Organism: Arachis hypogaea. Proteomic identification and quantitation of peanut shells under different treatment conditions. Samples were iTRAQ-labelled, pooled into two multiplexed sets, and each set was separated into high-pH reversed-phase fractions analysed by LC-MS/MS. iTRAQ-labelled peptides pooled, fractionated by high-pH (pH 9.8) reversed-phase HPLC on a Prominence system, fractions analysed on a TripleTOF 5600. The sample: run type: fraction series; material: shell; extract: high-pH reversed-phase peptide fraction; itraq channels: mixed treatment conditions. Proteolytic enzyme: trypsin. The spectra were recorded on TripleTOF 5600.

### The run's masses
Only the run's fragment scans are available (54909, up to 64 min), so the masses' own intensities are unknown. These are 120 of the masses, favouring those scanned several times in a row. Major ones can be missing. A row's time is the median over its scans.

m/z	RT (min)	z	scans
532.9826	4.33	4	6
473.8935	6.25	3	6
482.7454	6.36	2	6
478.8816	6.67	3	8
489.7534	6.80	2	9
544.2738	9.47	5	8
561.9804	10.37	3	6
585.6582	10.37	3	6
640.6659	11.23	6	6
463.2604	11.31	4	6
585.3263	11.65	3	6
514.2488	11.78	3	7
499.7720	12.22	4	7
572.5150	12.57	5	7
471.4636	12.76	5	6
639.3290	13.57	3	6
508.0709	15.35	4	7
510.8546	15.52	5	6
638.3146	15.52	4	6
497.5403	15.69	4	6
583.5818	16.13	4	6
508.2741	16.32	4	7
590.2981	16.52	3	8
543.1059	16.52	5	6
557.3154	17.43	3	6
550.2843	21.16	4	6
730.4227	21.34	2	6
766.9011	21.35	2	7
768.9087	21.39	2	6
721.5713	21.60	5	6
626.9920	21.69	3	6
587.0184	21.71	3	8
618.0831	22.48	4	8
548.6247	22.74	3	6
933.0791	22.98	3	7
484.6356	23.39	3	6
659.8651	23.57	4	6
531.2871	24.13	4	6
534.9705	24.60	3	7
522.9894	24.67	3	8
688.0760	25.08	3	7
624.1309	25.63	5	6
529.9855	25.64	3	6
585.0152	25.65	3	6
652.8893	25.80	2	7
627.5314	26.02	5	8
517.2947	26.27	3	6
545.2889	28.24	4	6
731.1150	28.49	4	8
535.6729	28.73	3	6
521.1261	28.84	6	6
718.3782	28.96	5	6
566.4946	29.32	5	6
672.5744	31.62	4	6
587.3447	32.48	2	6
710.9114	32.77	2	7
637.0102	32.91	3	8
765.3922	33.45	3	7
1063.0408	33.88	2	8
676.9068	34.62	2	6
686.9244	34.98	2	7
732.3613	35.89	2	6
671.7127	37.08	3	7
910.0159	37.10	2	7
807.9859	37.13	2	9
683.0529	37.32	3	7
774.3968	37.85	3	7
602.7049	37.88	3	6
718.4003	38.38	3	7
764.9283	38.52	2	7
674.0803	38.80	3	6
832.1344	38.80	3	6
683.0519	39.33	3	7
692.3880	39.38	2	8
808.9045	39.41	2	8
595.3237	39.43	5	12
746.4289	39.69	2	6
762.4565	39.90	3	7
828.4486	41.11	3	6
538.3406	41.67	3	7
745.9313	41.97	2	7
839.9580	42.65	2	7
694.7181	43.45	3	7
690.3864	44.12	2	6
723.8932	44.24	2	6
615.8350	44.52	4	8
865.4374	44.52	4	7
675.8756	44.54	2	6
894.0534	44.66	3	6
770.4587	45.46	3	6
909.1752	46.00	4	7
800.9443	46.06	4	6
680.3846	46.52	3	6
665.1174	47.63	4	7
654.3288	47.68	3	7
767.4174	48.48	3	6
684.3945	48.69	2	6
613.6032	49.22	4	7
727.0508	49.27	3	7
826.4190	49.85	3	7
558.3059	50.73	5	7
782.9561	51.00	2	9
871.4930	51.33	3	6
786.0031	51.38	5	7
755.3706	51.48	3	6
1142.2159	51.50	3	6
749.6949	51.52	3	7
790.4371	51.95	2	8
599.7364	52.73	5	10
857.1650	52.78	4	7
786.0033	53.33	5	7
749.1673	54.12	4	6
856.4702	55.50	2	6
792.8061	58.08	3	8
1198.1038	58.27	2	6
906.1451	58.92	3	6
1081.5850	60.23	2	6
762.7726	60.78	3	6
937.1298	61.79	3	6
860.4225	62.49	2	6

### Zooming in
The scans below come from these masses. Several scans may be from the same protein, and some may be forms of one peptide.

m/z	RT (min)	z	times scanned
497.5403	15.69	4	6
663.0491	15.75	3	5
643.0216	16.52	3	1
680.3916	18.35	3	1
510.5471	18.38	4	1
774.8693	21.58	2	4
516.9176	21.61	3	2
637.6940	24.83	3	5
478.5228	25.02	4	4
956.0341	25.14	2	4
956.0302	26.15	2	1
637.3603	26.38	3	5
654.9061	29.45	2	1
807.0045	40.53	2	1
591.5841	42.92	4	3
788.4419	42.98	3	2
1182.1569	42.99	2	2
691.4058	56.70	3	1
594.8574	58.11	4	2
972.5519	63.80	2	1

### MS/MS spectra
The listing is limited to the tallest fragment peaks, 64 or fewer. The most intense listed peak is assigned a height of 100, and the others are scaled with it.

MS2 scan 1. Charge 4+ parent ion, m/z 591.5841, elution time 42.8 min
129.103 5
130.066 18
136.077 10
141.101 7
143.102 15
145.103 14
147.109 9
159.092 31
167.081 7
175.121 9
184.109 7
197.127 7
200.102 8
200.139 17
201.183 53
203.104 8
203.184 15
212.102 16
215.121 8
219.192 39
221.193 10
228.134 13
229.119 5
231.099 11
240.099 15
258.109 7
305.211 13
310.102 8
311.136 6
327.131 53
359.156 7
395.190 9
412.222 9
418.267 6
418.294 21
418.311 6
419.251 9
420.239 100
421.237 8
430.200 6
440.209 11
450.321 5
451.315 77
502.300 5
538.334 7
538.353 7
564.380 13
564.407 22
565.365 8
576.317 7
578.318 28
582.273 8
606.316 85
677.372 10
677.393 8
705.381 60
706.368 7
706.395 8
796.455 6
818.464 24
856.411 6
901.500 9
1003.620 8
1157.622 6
Fragment assignments: 451.315 = y1+, 564.407 = y2+, 1003.620 = y6+, 502.300 = y6++, 420.239 = b1+, 606.316 = b2+, 705.381 = b3+, 818.464 = b4+, 901.500 = b5-H2O+, 578.318 = a2+, 677.393 = a3+, 200.102 = internal-QA, 212.102 = internal-PN, 229.119 = internal-DL, 258.109 = internal-EQ, 327.131 = internal-PND, 359.156 = internal-TEQ, 440.209 = internal-LPND, 159.092 = imm(W), 305.211 = intact tag
Peptide call: (+304.21)-DWVLTEQALPNDLLK(+304.21)
P(correct): 0.99

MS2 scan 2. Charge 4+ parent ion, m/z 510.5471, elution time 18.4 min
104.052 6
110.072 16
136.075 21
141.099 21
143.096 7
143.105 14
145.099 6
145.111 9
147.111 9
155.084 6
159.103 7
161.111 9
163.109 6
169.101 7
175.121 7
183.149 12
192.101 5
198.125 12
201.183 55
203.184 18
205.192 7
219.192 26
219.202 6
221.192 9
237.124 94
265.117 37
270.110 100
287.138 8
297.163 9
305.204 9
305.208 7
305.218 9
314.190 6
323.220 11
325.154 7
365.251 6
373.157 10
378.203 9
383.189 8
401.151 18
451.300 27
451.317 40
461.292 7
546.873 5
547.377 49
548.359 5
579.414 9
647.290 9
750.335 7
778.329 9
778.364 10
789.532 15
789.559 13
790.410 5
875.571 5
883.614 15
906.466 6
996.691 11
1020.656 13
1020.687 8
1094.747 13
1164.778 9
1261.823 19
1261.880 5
Fragment assignments: 451.317 = y1+, 883.614 = y2+, 996.691 = y3+, 547.377 = y4++, 365.251 = y4+++, 1164.778 = y5+, 1261.823 = y6+, 265.117 = b2+, 378.203 = b3+, 647.290 = b6+, 778.329 = b7+, 237.124 = a2+, 383.189 = internal-LPGD, 104.052 = imm(M), 136.075 = imm(Y), 305.208 = intact tag
Peptide call: TYLPGDMPAPLK(+304.21)K(+304.21)
P(correct): 0.99

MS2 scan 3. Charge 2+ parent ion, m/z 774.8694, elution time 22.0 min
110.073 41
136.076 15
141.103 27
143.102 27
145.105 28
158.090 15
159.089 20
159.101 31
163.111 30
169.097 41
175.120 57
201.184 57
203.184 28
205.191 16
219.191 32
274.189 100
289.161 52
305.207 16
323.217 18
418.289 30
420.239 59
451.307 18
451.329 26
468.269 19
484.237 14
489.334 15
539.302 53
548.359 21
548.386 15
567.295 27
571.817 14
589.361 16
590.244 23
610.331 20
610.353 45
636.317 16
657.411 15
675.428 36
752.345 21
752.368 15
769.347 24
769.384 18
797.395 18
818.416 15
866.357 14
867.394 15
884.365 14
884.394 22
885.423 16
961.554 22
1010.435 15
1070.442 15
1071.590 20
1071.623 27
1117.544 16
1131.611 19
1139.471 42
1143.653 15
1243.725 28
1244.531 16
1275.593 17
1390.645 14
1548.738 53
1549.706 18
Fragment assignments: 175.120 = y1+, 274.189 = y2+, 752.368 = y6+, 867.394 = y7+, 797.395 = b4+, 1275.593 = b8+, 158.090 = y1-NH3+
Peptide call: (+304.21)-TEFDSFEDVR
P(correct): 0.90

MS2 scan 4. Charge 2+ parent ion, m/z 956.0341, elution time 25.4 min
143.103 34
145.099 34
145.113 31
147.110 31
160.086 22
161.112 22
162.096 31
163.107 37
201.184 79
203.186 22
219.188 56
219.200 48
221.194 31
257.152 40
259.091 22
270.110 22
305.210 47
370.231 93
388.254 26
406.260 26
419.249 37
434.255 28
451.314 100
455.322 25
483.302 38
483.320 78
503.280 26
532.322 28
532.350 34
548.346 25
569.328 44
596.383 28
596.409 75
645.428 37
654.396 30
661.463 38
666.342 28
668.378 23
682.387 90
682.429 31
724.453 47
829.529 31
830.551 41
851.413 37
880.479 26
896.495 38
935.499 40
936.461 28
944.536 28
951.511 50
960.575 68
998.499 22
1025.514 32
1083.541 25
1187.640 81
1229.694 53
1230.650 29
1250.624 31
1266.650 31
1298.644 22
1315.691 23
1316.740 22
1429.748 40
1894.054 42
Fragment assignments: 451.314 = y1+, 661.463 = y3+, 829.529 = y5+, 960.575 = y6+, 1229.694 = y9+, 406.260 = b1+, 569.328 = b2+, 951.511 = b6+, 1250.624 = b9+, 305.210 = intact tag
Peptide call: (+304.21)-TYLPGDMPAPLK(+304.21)
P(correct): 0.99

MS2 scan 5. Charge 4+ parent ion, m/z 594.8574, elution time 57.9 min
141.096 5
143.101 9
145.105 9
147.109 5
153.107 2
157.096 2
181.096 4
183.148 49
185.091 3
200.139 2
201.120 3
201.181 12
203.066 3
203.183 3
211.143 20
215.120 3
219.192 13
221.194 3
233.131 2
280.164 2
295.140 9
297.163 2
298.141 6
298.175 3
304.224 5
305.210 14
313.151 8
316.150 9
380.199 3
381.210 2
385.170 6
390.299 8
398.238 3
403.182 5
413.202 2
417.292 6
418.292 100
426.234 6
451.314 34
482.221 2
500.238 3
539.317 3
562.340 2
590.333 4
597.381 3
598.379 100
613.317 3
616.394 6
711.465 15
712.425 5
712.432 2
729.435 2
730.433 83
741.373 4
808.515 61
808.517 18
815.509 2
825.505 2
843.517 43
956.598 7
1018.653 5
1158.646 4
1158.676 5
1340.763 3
Fragment assignments: 451.314 = y1+, 598.379 = y2+, 711.465 = y3+, 808.517 = y4+, 1018.653 = y6+, 418.292 = b1+, 616.394 = b3+, 730.433 = b4+, 843.517 = b5+, 956.598 = b6+, 712.425 = b4-H2O+, 825.505 = b5-H2O+, 1340.763 = b10-H2O+, 390.299 = a1+, 157.096 = internal-SP-CO, 183.148 = internal-PI-CO, 185.091 = internal-SP, 201.120 = internal-LS, 203.066 = internal-SD, 211.143 = internal-PI, 280.164 = internal-LSP-H2O, 298.175 = internal-LSP, 316.150 = internal-LSD, 403.182 = internal-SDLS, 413.202 = internal-DLSP, 426.234 = internal-PTNI, 539.317 = internal-PTNIL, 305.210 = intact tag
Peptide call: (+304.21)-LPTNILSDLSPIPLFK(+304.21)
P(correct): 0.99

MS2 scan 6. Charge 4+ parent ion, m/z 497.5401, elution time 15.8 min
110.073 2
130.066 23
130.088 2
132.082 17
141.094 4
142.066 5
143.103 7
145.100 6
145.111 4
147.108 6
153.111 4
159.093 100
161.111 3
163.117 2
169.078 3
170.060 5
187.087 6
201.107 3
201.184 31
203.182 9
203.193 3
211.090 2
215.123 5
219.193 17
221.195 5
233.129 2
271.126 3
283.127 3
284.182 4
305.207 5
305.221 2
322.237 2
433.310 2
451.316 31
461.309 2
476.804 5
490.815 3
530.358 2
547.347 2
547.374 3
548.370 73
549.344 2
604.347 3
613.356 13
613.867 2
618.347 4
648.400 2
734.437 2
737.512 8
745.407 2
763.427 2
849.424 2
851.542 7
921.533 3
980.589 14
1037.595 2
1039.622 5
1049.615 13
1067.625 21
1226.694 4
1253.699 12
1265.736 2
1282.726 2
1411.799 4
Fragment assignments: 451.316 = y1+, 548.370 = y2+, 734.437 = y3+, 737.512 = b1+, 851.542 = b2+, 980.589 = b3+, 1067.625 = b4+, 1253.699 = b5+, 530.358 = y2-H2O+, 1049.615 = b4-H2O+, 618.347 = b5-H2O++, 1039.622 = a4+, 159.093 = imm(W)
Peptide call: (+304.21)-K(+304.21)NESWWPK(+304.21)
P(correct): 0.99

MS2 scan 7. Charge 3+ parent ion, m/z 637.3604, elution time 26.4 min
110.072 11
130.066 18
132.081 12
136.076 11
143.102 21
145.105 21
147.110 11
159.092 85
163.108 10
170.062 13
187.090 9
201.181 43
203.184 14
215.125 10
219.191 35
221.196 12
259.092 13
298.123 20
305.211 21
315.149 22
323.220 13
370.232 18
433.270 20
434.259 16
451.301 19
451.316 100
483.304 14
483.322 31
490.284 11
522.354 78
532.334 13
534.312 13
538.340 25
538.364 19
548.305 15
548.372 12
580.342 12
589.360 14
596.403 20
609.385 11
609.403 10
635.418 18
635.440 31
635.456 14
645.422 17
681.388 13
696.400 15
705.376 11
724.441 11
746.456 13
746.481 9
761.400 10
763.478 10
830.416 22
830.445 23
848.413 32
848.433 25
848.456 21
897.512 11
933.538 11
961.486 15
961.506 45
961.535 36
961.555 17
Fragment assignments: 451.316 = y1+, 522.354 = y2+, 635.440 = y3+, 433.270 = b1+, 490.284 = b2+, 589.360 = b3+, 761.400 = b5+, 848.433 = b6+, 961.535 = b7+, 746.481 = y4-NH3+, 830.445 = b6-H2O+, 159.092 = imm(W), 305.211 = intact tag
Peptide call: (+304.21)-QGVDGSIWQLAK(+304.21)
P(correct): 0.99

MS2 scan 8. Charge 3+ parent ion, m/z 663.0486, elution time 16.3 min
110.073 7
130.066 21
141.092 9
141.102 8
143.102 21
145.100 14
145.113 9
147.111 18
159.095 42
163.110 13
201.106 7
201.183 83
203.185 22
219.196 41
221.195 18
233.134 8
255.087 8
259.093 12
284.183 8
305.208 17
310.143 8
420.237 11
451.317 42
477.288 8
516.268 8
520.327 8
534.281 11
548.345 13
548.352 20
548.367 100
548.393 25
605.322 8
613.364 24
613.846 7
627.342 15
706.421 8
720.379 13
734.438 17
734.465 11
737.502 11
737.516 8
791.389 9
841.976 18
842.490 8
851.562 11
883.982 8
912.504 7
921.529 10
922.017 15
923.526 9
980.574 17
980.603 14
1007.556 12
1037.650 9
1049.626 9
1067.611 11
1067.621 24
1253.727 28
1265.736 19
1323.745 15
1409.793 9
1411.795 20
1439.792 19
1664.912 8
Same neutral mass as scan 6, in a different charge state and at about the same time. Recurring here: that scan's b1+, b3+, b4+, b5+, y1+, y2+ and y3+.
Fragment assignments: 451.317 = y1+, 548.367 = y2+, 734.438 = y3+, 1007.556 = y5+, 737.516 = b1+, 851.562 = b2+, 980.603 = b3+, 1067.621 = b4+, 1253.727 = b5+, 1439.792 = b6+, 1049.626 = b4-H2O+, 1411.795 = a6+
Peptide call: (+304.21)-K(+304.21)NESWWPK(+304.21)
P(correct): 0.99

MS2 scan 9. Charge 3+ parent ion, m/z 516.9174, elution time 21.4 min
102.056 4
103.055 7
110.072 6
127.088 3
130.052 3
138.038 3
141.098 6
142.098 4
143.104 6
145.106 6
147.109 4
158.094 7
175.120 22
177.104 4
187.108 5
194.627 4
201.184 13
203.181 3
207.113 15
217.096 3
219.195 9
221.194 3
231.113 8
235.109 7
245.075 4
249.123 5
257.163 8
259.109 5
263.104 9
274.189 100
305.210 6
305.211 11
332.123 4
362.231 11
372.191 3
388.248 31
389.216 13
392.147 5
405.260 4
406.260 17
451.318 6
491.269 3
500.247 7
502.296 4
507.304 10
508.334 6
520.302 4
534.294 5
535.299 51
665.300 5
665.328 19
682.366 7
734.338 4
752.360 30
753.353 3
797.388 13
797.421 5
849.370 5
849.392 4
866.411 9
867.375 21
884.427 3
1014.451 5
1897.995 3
The same neutral mass as scan 3, at another charge. Shared peaks include scan 3's b4+, y1+, y2+, y6+ and y7+.
Fragment assignments: 175.120 = y1+, 274.189 = y2+, 389.216 = y3+, 665.328 = y5+, 752.360 = y6+, 867.375 = y7+, 1014.451 = y8+, 406.260 = b1+, 535.299 = b2+, 682.366 = b3+, 797.388 = b4+, 884.427 = b5+, 158.094 = y1-NH3+, 257.163 = y2-NH3+, 372.191 = y3-NH3+, 500.247 = y4-H2O+, 734.338 = y6-H2O+, 849.370 = y7-H2O+, 866.411 = b5-H2O+, 507.304 = a2+, 207.113 = internal-SF-CO, 217.096 = internal-SF-H2O, 235.109 = internal-SF, 245.075 = internal-ED, 263.104 = internal-FD, 392.147 = internal-EFD, 102.056 = imm(E), 305.211 = intact tag
Peptide call: (+304.21)-TEFDSFEDVR
P(correct): 0.99

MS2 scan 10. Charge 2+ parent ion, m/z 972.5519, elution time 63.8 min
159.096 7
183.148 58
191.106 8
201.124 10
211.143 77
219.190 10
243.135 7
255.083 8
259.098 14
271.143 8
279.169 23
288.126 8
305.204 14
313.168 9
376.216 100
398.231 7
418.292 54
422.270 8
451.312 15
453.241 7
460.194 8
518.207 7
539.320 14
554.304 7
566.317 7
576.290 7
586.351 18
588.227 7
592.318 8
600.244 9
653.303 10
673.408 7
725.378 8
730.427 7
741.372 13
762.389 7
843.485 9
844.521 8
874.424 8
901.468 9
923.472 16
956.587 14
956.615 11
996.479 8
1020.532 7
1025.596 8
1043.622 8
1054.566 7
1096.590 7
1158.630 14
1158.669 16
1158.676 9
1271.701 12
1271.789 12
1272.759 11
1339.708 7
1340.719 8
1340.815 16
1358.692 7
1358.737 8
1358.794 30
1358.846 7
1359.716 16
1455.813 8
Compared with scan 5, the neutral mass is about 432.31 Da lighter. Recurring here: that scan's b1+, b4+ and b6+. Shifted by that mass: that scan's y4+ to 376.216 (y3+ here), y6+ to 586.351 (y5+ here).
Fragment assignments: 279.169 = y2+, 376.216 = y3+, 586.351 = y5+, 418.292 = b1+, 730.427 = b4+, 956.615 = b6+, 1043.622 = b7+, 1158.669 = b8+, 1358.794 = b10+, 1455.813 = b11+, 1025.596 = b7-H2O+
Peptide call: (+304.21)-LPTNILSDLSPIPLF
P(correct): 0.99

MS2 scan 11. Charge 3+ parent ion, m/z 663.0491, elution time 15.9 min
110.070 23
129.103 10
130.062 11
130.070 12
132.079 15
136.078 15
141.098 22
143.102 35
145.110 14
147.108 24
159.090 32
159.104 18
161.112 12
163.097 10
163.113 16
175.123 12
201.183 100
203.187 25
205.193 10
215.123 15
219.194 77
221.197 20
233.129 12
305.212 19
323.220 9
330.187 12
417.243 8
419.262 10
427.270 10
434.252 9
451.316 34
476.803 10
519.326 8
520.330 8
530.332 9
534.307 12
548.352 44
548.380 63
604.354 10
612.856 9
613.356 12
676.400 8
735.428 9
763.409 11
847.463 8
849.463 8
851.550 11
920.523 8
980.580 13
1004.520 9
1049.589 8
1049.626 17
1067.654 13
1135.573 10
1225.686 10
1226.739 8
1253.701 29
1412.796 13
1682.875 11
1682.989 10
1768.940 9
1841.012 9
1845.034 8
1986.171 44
The same precursor as scan 8 and at about the same time. Recurring here: scan 8's b2+, b5+ and y1+.
Fragment assignments: 451.316 = y1+, 920.523 = y4+, 851.550 = b2+, 980.580 = b3+, 1253.701 = b5+, 1049.626 = b4-H2O+, 159.090 = imm(W), 305.212 = intact tag
Peptide call: (+304.21)-K(+304.21)NESWWPK(+304.21)
P(correct): 0.99

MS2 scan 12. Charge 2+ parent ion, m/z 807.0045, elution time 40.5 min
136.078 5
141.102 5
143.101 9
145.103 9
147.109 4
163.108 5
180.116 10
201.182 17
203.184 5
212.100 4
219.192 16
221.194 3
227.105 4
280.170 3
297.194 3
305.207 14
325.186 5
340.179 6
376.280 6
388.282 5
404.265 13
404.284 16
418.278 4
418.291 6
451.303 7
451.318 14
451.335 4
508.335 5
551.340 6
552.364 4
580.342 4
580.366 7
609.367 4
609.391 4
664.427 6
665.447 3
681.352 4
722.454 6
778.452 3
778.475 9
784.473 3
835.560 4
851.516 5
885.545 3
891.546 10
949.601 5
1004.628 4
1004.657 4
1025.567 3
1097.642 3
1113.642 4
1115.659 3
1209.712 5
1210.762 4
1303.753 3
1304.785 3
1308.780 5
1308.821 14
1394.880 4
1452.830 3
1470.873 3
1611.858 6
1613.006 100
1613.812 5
Fragment assignments: 451.318 = y1+, 508.335 = y2+, 609.391 = y3+, 835.560 = y5+, 418.278 = y5++, 949.601 = y6+, 404.284 = b1+, 551.340 = b2+, 664.427 = b3+, 778.475 = b4+, 891.546 = b5+, 1004.657 = b6+, 376.280 = a1+
Peptide call: (+304.21)-VFLNIITGK(+304.21)
P(correct): 0.99

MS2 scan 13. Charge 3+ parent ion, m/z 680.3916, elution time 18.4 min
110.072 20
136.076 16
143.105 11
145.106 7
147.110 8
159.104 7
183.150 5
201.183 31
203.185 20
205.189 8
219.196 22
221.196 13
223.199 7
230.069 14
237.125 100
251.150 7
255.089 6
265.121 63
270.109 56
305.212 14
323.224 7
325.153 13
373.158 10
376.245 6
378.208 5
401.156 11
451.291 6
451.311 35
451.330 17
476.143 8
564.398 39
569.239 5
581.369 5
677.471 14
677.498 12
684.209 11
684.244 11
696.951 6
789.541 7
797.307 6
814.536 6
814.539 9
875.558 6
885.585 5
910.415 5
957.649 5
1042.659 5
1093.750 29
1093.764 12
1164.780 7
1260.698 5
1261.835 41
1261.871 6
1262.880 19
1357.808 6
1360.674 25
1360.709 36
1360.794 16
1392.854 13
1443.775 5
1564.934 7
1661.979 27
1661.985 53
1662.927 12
Same neutral mass as scan 2, at another charge and at about the same time. Recurring here: that scan's b2+, b3+, y1+, y5+ and y6+.
Fragment assignments: 451.311 = y1+, 1093.750 = y4+, 1164.780 = y5+, 1261.835 = y6+, 696.951 = y7++, 1564.934 = y9+, 1661.985 = y10+, 265.121 = b2+, 378.208 = b3+, 237.125 = a2+, 270.109 = internal-PGD, 569.239 = internal-PGDMPA, 136.076 = imm(Y), 305.212 = intact tag
Peptide call: TYLPGDMPAPLK(+304.21)K(+304.21)
P(correct): 0.99

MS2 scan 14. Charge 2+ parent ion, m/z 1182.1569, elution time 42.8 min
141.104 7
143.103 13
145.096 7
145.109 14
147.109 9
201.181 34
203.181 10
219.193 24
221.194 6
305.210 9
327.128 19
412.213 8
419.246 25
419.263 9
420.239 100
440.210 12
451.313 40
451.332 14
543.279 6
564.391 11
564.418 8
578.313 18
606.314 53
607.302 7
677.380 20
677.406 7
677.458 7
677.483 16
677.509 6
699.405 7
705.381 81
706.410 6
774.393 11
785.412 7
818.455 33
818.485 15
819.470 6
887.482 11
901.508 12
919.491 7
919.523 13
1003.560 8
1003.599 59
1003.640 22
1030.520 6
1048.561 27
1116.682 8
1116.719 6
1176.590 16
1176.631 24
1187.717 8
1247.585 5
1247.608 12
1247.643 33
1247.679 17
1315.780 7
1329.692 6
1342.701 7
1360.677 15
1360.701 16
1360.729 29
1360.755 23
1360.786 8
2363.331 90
Same neutral mass as scan 1, in a different charge state and at about the same time. Shared peaks include scan 1's b1+, b2+, b3+, b4+, y1+ and y6+.
Fragment assignments: 451.313 = y1+, 564.391 = y2+, 677.483 = y3+, 1003.599 = y6+, 1116.682 = y7+, 1187.717 = y8+, 1315.780 = y9+, 420.239 = b1+, 606.314 = b2+, 705.381 = b3+, 818.455 = b4+, 919.523 = b5+, 1048.561 = b6+, 1176.631 = b7+, 1247.643 = b8+, 1360.729 = b9+, 901.508 = b5-H2O+, 1342.701 = b9-H2O+, 578.313 = a2+, 677.380 = a3+, 2363.331 = prec+, 327.128 = internal-PND, 440.210 = internal-LPND, 305.210 = intact tag
Peptide call: (+304.21)-DWVLTEQALPNDLLK(+304.21)
P(correct): 0.99

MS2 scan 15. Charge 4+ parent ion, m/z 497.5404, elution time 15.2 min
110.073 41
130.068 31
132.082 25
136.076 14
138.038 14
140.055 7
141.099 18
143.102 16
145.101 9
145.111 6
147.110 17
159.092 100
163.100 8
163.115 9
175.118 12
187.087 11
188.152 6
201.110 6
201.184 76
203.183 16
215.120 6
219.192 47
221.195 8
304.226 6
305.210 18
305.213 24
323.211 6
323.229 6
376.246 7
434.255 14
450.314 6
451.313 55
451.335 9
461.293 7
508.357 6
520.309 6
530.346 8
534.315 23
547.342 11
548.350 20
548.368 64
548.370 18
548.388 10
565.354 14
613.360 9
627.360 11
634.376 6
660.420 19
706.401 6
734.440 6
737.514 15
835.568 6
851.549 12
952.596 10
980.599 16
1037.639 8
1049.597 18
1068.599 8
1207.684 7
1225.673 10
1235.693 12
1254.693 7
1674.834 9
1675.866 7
The same precursor as scan 6. The peaks in common include that scan's b1+, b2+, b3+, y1+, y2+ and y3+.
Fragment assignments: 451.313 = y1+, 548.370 = y2+, 734.440 = y3+, 737.514 = b1+, 851.549 = b2+, 980.599 = b3+, 534.315 = b4++, 627.360 = b5++, 1235.693 = b5-H2O+, 952.596 = a3+, 159.092 = imm(W), 305.210 = intact tag
Peptide call: (+304.21)-K(+304.21)NESWWPK(+304.21)
P(correct): 0.99

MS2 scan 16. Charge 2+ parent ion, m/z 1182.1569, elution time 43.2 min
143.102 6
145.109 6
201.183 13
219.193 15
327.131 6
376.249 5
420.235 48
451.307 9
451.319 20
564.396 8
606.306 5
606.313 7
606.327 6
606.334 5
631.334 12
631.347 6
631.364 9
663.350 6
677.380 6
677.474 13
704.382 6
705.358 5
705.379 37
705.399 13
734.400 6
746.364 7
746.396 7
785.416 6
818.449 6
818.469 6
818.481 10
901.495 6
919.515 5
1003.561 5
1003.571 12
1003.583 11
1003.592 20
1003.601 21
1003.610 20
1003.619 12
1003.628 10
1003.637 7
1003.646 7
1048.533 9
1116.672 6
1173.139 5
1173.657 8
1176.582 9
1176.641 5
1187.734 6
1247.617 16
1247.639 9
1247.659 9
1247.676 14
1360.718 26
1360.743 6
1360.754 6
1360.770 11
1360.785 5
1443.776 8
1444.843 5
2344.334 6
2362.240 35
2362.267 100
Same precursor as scan 14 and at about the same time. Recurring here: scan 14's b8+, b9+, y1+, y2+, y3+, y6+, y7+ and y8+.
Fragment assignments: 451.319 = y1+, 564.396 = y2+, 677.474 = y3+, 1003.610 = y6+, 1116.672 = y7+, 1187.734 = y8+, 1444.843 = y10+, 420.235 = b1+, 606.313 = b2+, 705.379 = b3+, 818.469 = b4+, 919.515 = b5+, 1176.641 = b7+, 1247.659 = b8+, 1360.743 = b9+, 901.495 = b5-H2O+, 677.380 = a3+, 1173.657 = prec-NH3++, 327.131 = internal-PND
Peptide call: (+304.21)-DWVLTEQALPNDLLK(+304.21)
P(correct): 0.99

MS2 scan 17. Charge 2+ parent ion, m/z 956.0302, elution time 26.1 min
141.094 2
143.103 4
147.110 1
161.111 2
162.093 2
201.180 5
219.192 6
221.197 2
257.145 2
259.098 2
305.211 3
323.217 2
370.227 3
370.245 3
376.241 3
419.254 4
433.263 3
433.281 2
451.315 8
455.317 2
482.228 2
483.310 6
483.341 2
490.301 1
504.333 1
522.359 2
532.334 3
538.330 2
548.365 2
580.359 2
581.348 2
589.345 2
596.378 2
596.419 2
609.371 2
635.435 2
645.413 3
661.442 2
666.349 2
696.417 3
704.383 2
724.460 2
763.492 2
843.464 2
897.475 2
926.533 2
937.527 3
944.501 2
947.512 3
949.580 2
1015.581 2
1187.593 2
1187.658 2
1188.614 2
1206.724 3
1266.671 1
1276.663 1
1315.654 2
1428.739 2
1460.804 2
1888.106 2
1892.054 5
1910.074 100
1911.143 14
Fragment assignments: 451.315 = y1+, 522.359 = y2+, 635.435 = y3+, 763.492 = y4+, 949.580 = y5+, 1206.724 = y8+, 433.263 = b1+, 490.301 = b2+, 704.383 = b4+, 1460.804 = y11-NH3+, 944.501 = b7-NH3+, 1910.074 = prec+, 305.211 = intact tag
Peptide call: (+304.21)-QGVDGSIWQLAK(+304.21) with an M+1 precursor
P(correct): 0.50

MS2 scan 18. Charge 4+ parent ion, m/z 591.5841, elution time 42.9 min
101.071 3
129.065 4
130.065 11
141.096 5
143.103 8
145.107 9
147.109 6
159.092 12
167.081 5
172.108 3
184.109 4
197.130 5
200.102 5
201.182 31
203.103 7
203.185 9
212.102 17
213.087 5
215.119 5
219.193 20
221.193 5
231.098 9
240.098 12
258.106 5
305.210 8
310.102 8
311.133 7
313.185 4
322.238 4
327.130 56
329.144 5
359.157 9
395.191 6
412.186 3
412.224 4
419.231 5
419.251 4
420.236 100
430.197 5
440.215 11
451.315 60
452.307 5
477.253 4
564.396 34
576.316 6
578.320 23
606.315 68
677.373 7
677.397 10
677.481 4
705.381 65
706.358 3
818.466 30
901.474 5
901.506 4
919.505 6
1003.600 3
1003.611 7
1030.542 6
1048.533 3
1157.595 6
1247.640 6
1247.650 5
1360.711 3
Same precursor as scan 1 and at about the same time. Recurring here: scan 1's b1+, b2+, b3+, b4+, y1+, y2+ and y6+.
Fragment assignments: 451.315 = y1+, 564.396 = y2+, 677.481 = y3+, 1003.611 = y6+, 420.236 = b1+, 606.315 = b2+, 705.381 = b3+, 818.466 = b4+, 919.505 = b5+, 1247.650 = b8+, 901.506 = b5-H2O+, 1030.542 = b6-H2O+, 578.320 = a2+, 172.108 = internal-QA-CO, 200.102 = internal-QA, 212.102 = internal-PN, 240.098 = internal-EQ-H2O, 258.106 = internal-EQ, 311.133 = internal-EQA-H2O, 313.185 = internal-QAL, 327.130 = internal-PND, 329.144 = internal-EQA, 359.157 = internal-TEQ, 101.071 = imm(Q), 159.092 = imm(W), 305.210 = intact tag
Peptide call: (+304.21)-DWVLTEQALPNDLLK(+304.21)
P(correct): 0.99

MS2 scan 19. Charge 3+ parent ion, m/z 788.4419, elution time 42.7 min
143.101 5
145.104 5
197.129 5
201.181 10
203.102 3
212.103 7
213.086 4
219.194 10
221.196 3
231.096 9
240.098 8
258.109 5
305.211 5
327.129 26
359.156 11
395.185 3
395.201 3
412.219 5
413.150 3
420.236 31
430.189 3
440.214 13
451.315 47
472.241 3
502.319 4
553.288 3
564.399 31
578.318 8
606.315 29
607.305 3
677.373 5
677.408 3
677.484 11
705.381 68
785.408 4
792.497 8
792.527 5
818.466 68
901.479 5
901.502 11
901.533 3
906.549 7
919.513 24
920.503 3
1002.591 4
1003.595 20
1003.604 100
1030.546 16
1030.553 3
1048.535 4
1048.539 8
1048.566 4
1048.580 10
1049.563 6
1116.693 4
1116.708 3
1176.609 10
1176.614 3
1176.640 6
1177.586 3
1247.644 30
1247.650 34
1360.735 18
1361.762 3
The same neutral mass as scan 1, in a different charge state and at about the same time. The peaks in common include that scan's b1+, b2+, b3+, b4+, y1+, y2+ and y6+.
Fragment assignments: 451.315 = y1+, 564.399 = y2+, 677.484 = y3+, 906.549 = y5+, 1003.604 = y6+, 1116.693 = y7+, 420.236 = b1+, 606.315 = b2+, 705.381 = b3+, 818.466 = b4+, 919.513 = b5+, 1048.566 = b6+, 1176.614 = b7+, 1247.650 = b8+, 1360.735 = b9+, 901.502 = b5-H2O+, 1030.553 = b6-H2O+, 578.318 = a2+, 203.102 = internal-TE-CO, 212.103 = internal-PN, 213.086 = internal-TE-H2O, 231.096 = internal-TE, 240.098 = internal-EQ-H2O, 258.109 = internal-EQ, 327.129 = internal-PND, 359.156 = internal-TEQ, 430.189 = internal-TEQA, 440.214 = internal-LPND, 305.211 = intact tag
Peptide call: (+304.21)-DWVLTEQALPNDLLK(+304.21)
P(correct): 0.99

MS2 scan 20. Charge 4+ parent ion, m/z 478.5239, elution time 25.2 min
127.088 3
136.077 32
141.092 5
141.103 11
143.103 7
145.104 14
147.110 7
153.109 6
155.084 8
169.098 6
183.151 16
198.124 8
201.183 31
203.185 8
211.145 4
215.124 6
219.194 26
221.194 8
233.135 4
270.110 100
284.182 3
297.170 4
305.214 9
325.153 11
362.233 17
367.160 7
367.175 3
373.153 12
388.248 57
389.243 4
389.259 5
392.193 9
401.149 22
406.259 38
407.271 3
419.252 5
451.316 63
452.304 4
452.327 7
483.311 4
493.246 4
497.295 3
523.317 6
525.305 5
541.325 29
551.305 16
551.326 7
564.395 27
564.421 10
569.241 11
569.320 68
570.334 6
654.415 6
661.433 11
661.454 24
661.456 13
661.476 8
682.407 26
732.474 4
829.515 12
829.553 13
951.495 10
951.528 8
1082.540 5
Same neutral mass as scan 4, in a different charge state and at about the same time. The peaks in common include scan 4's b1+, b2+, b6+, y1+ and y3+.
Fragment assignments: 451.316 = y1+, 564.395 = y2+, 661.456 = y3+, 829.553 = y5+, 406.259 = b1+, 569.320 = b2+, 682.407 = b3+, 951.495 = b6+, 1082.540 = b7+, 551.305 = b2-H2O+, 541.325 = a2+, 654.415 = a3+, 401.149 = internal-PGDM, 136.077 = imm(Y)
Peptide call: (+304.21)-TYLPGDMPAPLK(+304.21)
P(correct): 0.99

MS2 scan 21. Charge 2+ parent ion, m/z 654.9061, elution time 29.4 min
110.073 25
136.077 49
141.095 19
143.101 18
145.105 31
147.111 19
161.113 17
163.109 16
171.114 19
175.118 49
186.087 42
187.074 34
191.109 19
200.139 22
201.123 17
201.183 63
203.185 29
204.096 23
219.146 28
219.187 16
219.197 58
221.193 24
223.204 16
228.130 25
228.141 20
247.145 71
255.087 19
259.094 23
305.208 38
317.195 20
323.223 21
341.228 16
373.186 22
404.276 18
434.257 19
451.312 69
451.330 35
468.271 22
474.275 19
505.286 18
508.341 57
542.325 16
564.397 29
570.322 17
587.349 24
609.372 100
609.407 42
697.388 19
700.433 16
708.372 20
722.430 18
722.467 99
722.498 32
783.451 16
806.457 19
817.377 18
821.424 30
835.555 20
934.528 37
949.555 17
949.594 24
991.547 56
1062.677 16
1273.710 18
Relative to scan 12, the neutral mass is about 304.20 Da lighter. Shared peaks include that scan's y1+, y2+, y5+ and y6+. Shifted by that mass: scan 12's b2+ to 247.145, b4+ to 474.275, b5+ to 587.349.
Fragment assignments: 451.312 = y1+, 508.341 = y2+, 722.467 = y4+, 835.555 = y5+, 949.594 = y6+, 1062.677 = y7+, 247.145 = b2+, 474.275 = b4+, 587.349 = b5+, 700.433 = b6+, 570.322 = b5-NH3+, 219.146 = a2+
Peptide call: VFLNIITGK(+304.21)
P(correct): 0.99

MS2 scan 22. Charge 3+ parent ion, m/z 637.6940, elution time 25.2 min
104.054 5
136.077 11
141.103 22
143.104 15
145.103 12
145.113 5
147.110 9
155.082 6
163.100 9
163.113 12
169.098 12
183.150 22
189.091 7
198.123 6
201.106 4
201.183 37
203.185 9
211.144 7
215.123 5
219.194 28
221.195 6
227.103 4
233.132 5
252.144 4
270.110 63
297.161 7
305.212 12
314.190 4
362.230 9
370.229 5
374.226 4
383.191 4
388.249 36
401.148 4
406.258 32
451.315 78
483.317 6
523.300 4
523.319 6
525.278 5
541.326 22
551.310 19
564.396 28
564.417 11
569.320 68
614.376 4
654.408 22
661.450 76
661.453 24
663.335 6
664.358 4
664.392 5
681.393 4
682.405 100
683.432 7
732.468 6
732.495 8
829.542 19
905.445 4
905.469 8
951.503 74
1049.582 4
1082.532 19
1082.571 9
Same neutral mass as scan 20, at another charge and at about the same time. Recurring here: scan 20's b2+, b3+, b6+, b7+, y1+, y2+, y3+ and y5+.
Fragment assignments: 451.315 = y1+, 564.396 = y2+, 661.453 = y3+, 732.495 = y4+, 829.542 = y5+, 406.258 = b1+, 569.320 = b2+, 682.405 = b3+, 951.503 = b6+, 1082.532 = b7+, 551.310 = b2-H2O+, 664.392 = b3-H2O+, 541.326 = a2+, 654.408 = a3+, 155.082 = internal-PG, 169.098 = internal-PA, 211.144 = internal-LP, 383.191 = internal-LPGD, 401.148 = internal-PGDM, 104.054 = imm(M), 136.077 = imm(Y), 305.212 = intact tag
Peptide call: (+304.21)-TYLPGDMPAPLK(+304.21)
P(correct): 0.99

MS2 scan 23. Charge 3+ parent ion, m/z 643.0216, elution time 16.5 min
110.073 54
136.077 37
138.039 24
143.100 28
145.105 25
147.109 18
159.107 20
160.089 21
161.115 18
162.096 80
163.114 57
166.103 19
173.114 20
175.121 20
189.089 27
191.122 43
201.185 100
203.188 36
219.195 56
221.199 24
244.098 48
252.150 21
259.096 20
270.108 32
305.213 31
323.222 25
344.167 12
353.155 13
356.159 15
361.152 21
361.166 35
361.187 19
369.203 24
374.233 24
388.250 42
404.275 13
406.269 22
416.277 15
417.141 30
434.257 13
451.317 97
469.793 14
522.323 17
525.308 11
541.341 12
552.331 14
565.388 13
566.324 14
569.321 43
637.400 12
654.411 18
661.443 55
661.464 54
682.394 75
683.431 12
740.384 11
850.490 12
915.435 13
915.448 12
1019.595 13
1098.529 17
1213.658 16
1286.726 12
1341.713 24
Compared with scan 20, the neutral mass is about 15.98 Da heavier. Recurring here: scan 20's b2+, b3+, y1+ and y3+. Moved by the same mass: that scan's b7+ to 1098.529.
Fragment assignments: 451.317 = y1+, 661.464 = y3+, 569.321 = b2+, 682.394 = b3+, 1098.529 = b7+, 1341.713 = y10-NH3+, 654.411 = a3+, 270.108 = internal-PGD, 417.141 = internal-PGDM(+15.99), 136.077 = imm(Y), 305.213 = intact tag
Peptide call: (+304.21)-TYLPGDM(+15.99)PAPLK(+304.21)
P(correct): 0.90

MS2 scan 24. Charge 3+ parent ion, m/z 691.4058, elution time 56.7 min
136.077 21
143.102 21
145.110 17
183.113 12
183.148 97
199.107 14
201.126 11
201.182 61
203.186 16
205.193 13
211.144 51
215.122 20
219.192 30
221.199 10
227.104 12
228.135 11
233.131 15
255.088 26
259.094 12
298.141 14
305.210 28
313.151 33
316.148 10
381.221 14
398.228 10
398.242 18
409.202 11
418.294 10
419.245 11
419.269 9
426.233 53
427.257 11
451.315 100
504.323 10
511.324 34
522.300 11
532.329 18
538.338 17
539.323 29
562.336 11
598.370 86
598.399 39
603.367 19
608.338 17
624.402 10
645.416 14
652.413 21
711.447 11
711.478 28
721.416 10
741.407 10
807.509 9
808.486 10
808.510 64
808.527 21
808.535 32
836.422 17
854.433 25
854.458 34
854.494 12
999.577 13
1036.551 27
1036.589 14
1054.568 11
Against scan 5, the neutral mass is about 304.20 Da lighter. The peaks in common include scan 5's y1+, y3+ and y4+. Shifted by that mass: that scan's b4+ to 426.233, b5+ to 539.323.
Fragment assignments: 451.315 = y1+, 711.478 = y3+, 808.527 = y4+, 211.144 = b2+, 426.233 = b4+, 539.323 = b5+, 652.413 = b6+, 854.458 = b8+, 1054.568 = b10+, 409.202 = b4-NH3+, 522.300 = b5-NH3+, 721.416 = b7-H2O+, 1036.551 = b10-H2O+, 183.148 = a2+, 398.242 = a4+, 511.324 = a5+, 298.141 = internal-LSD-H2O, 313.151 = internal-PTN, 316.148 = internal-LSD
Peptide call: LPTNILSDLSPIPLFK(+304.21)
P(correct): 0.99

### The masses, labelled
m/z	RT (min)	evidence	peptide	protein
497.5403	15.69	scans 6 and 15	(+304.21)-K(+304.21)NESWWPK(+304.21)	Lipoxygenase (A0A445BMH6)
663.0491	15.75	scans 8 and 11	(+304.21)-K(+304.21)NESWWPK(+304.21)	Lipoxygenase (A0A445BMH6)
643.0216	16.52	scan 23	(+304.21)-TYLPGDM(+15.99)PAPLK(+304.21)	Lipoxygenase (A0A445BMH6)
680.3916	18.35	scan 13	TYLPGDMPAPLK(+304.21)K(+304.21)	Lipoxygenase (A0A445BMH6)
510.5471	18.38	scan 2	TYLPGDMPAPLK(+304.21)K(+304.21)	Lipoxygenase (A0A445BMH6)
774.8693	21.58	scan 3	(+304.21)-TEFDSFEDVR	Lipoxygenase (A0A445BMH6)
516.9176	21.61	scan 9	(+304.21)-TEFDSFEDVR	Lipoxygenase (A0A445BMH6)
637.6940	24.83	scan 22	(+304.21)-TYLPGDMPAPLK(+304.21)	Lipoxygenase (A0A445BMH6)
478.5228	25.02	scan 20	(+304.21)-TYLPGDMPAPLK(+304.21)	Lipoxygenase (A0A445BMH6)
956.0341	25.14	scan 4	(+304.21)-TYLPGDMPAPLK(+304.21)	Lipoxygenase (A0A445BMH6)
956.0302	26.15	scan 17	(+304.21)-QGVDGSIWQLAK(+304.21) with an M+1 precursor (uncertain)	Lipoxygenase (A0A445BMH6), if the peptide is right
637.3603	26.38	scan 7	(+304.21)-QGVDGSIWQLAK(+304.21)	Lipoxygenase (A0A445BMH6)
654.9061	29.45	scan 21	VFLNIITGK(+304.21)	Lipoxygenase (A0A445BMH6)
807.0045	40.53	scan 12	(+304.21)-VFLNIITGK(+304.21)	Lipoxygenase (A0A445BMH6)
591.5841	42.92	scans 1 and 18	(+304.21)-DWVLTEQALPNDLLK(+304.21)	Lipoxygenase (A0A445BMH6)
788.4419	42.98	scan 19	(+304.21)-DWVLTEQALPNDLLK(+304.21)	Lipoxygenase (A0A445BMH6)
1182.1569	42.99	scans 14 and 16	(+304.21)-DWVLTEQALPNDLLK(+304.21)	Lipoxygenase (A0A445BMH6)
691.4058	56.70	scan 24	LPTNILSDLSPIPLFK(+304.21)	Lipoxygenase (A0A445BMH6)
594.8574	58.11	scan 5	(+304.21)-LPTNILSDLSPIPLFK(+304.21)	Lipoxygenase (A0A445BMH6)
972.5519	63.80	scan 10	(+304.21)-LPTNILSDLSPIPLF	Lipoxygenase (A0A445BMH6)

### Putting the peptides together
- Scans 1, 2, 3, 4, 5, 6, 7, 8, 9, 10, 11, 12, 13, 14, 15, 16, 18, 19, 20, 21, 22, 23 and 24: 9 peptides of Lipoxygenase (Ahy_A09g045482, A0A445BMH6). These scans cover residues 176-188, 308-317, 326-341, 500-511, 601-615, 689-696 and 761-769 of its 867 residues. Scan 17 may belong here too.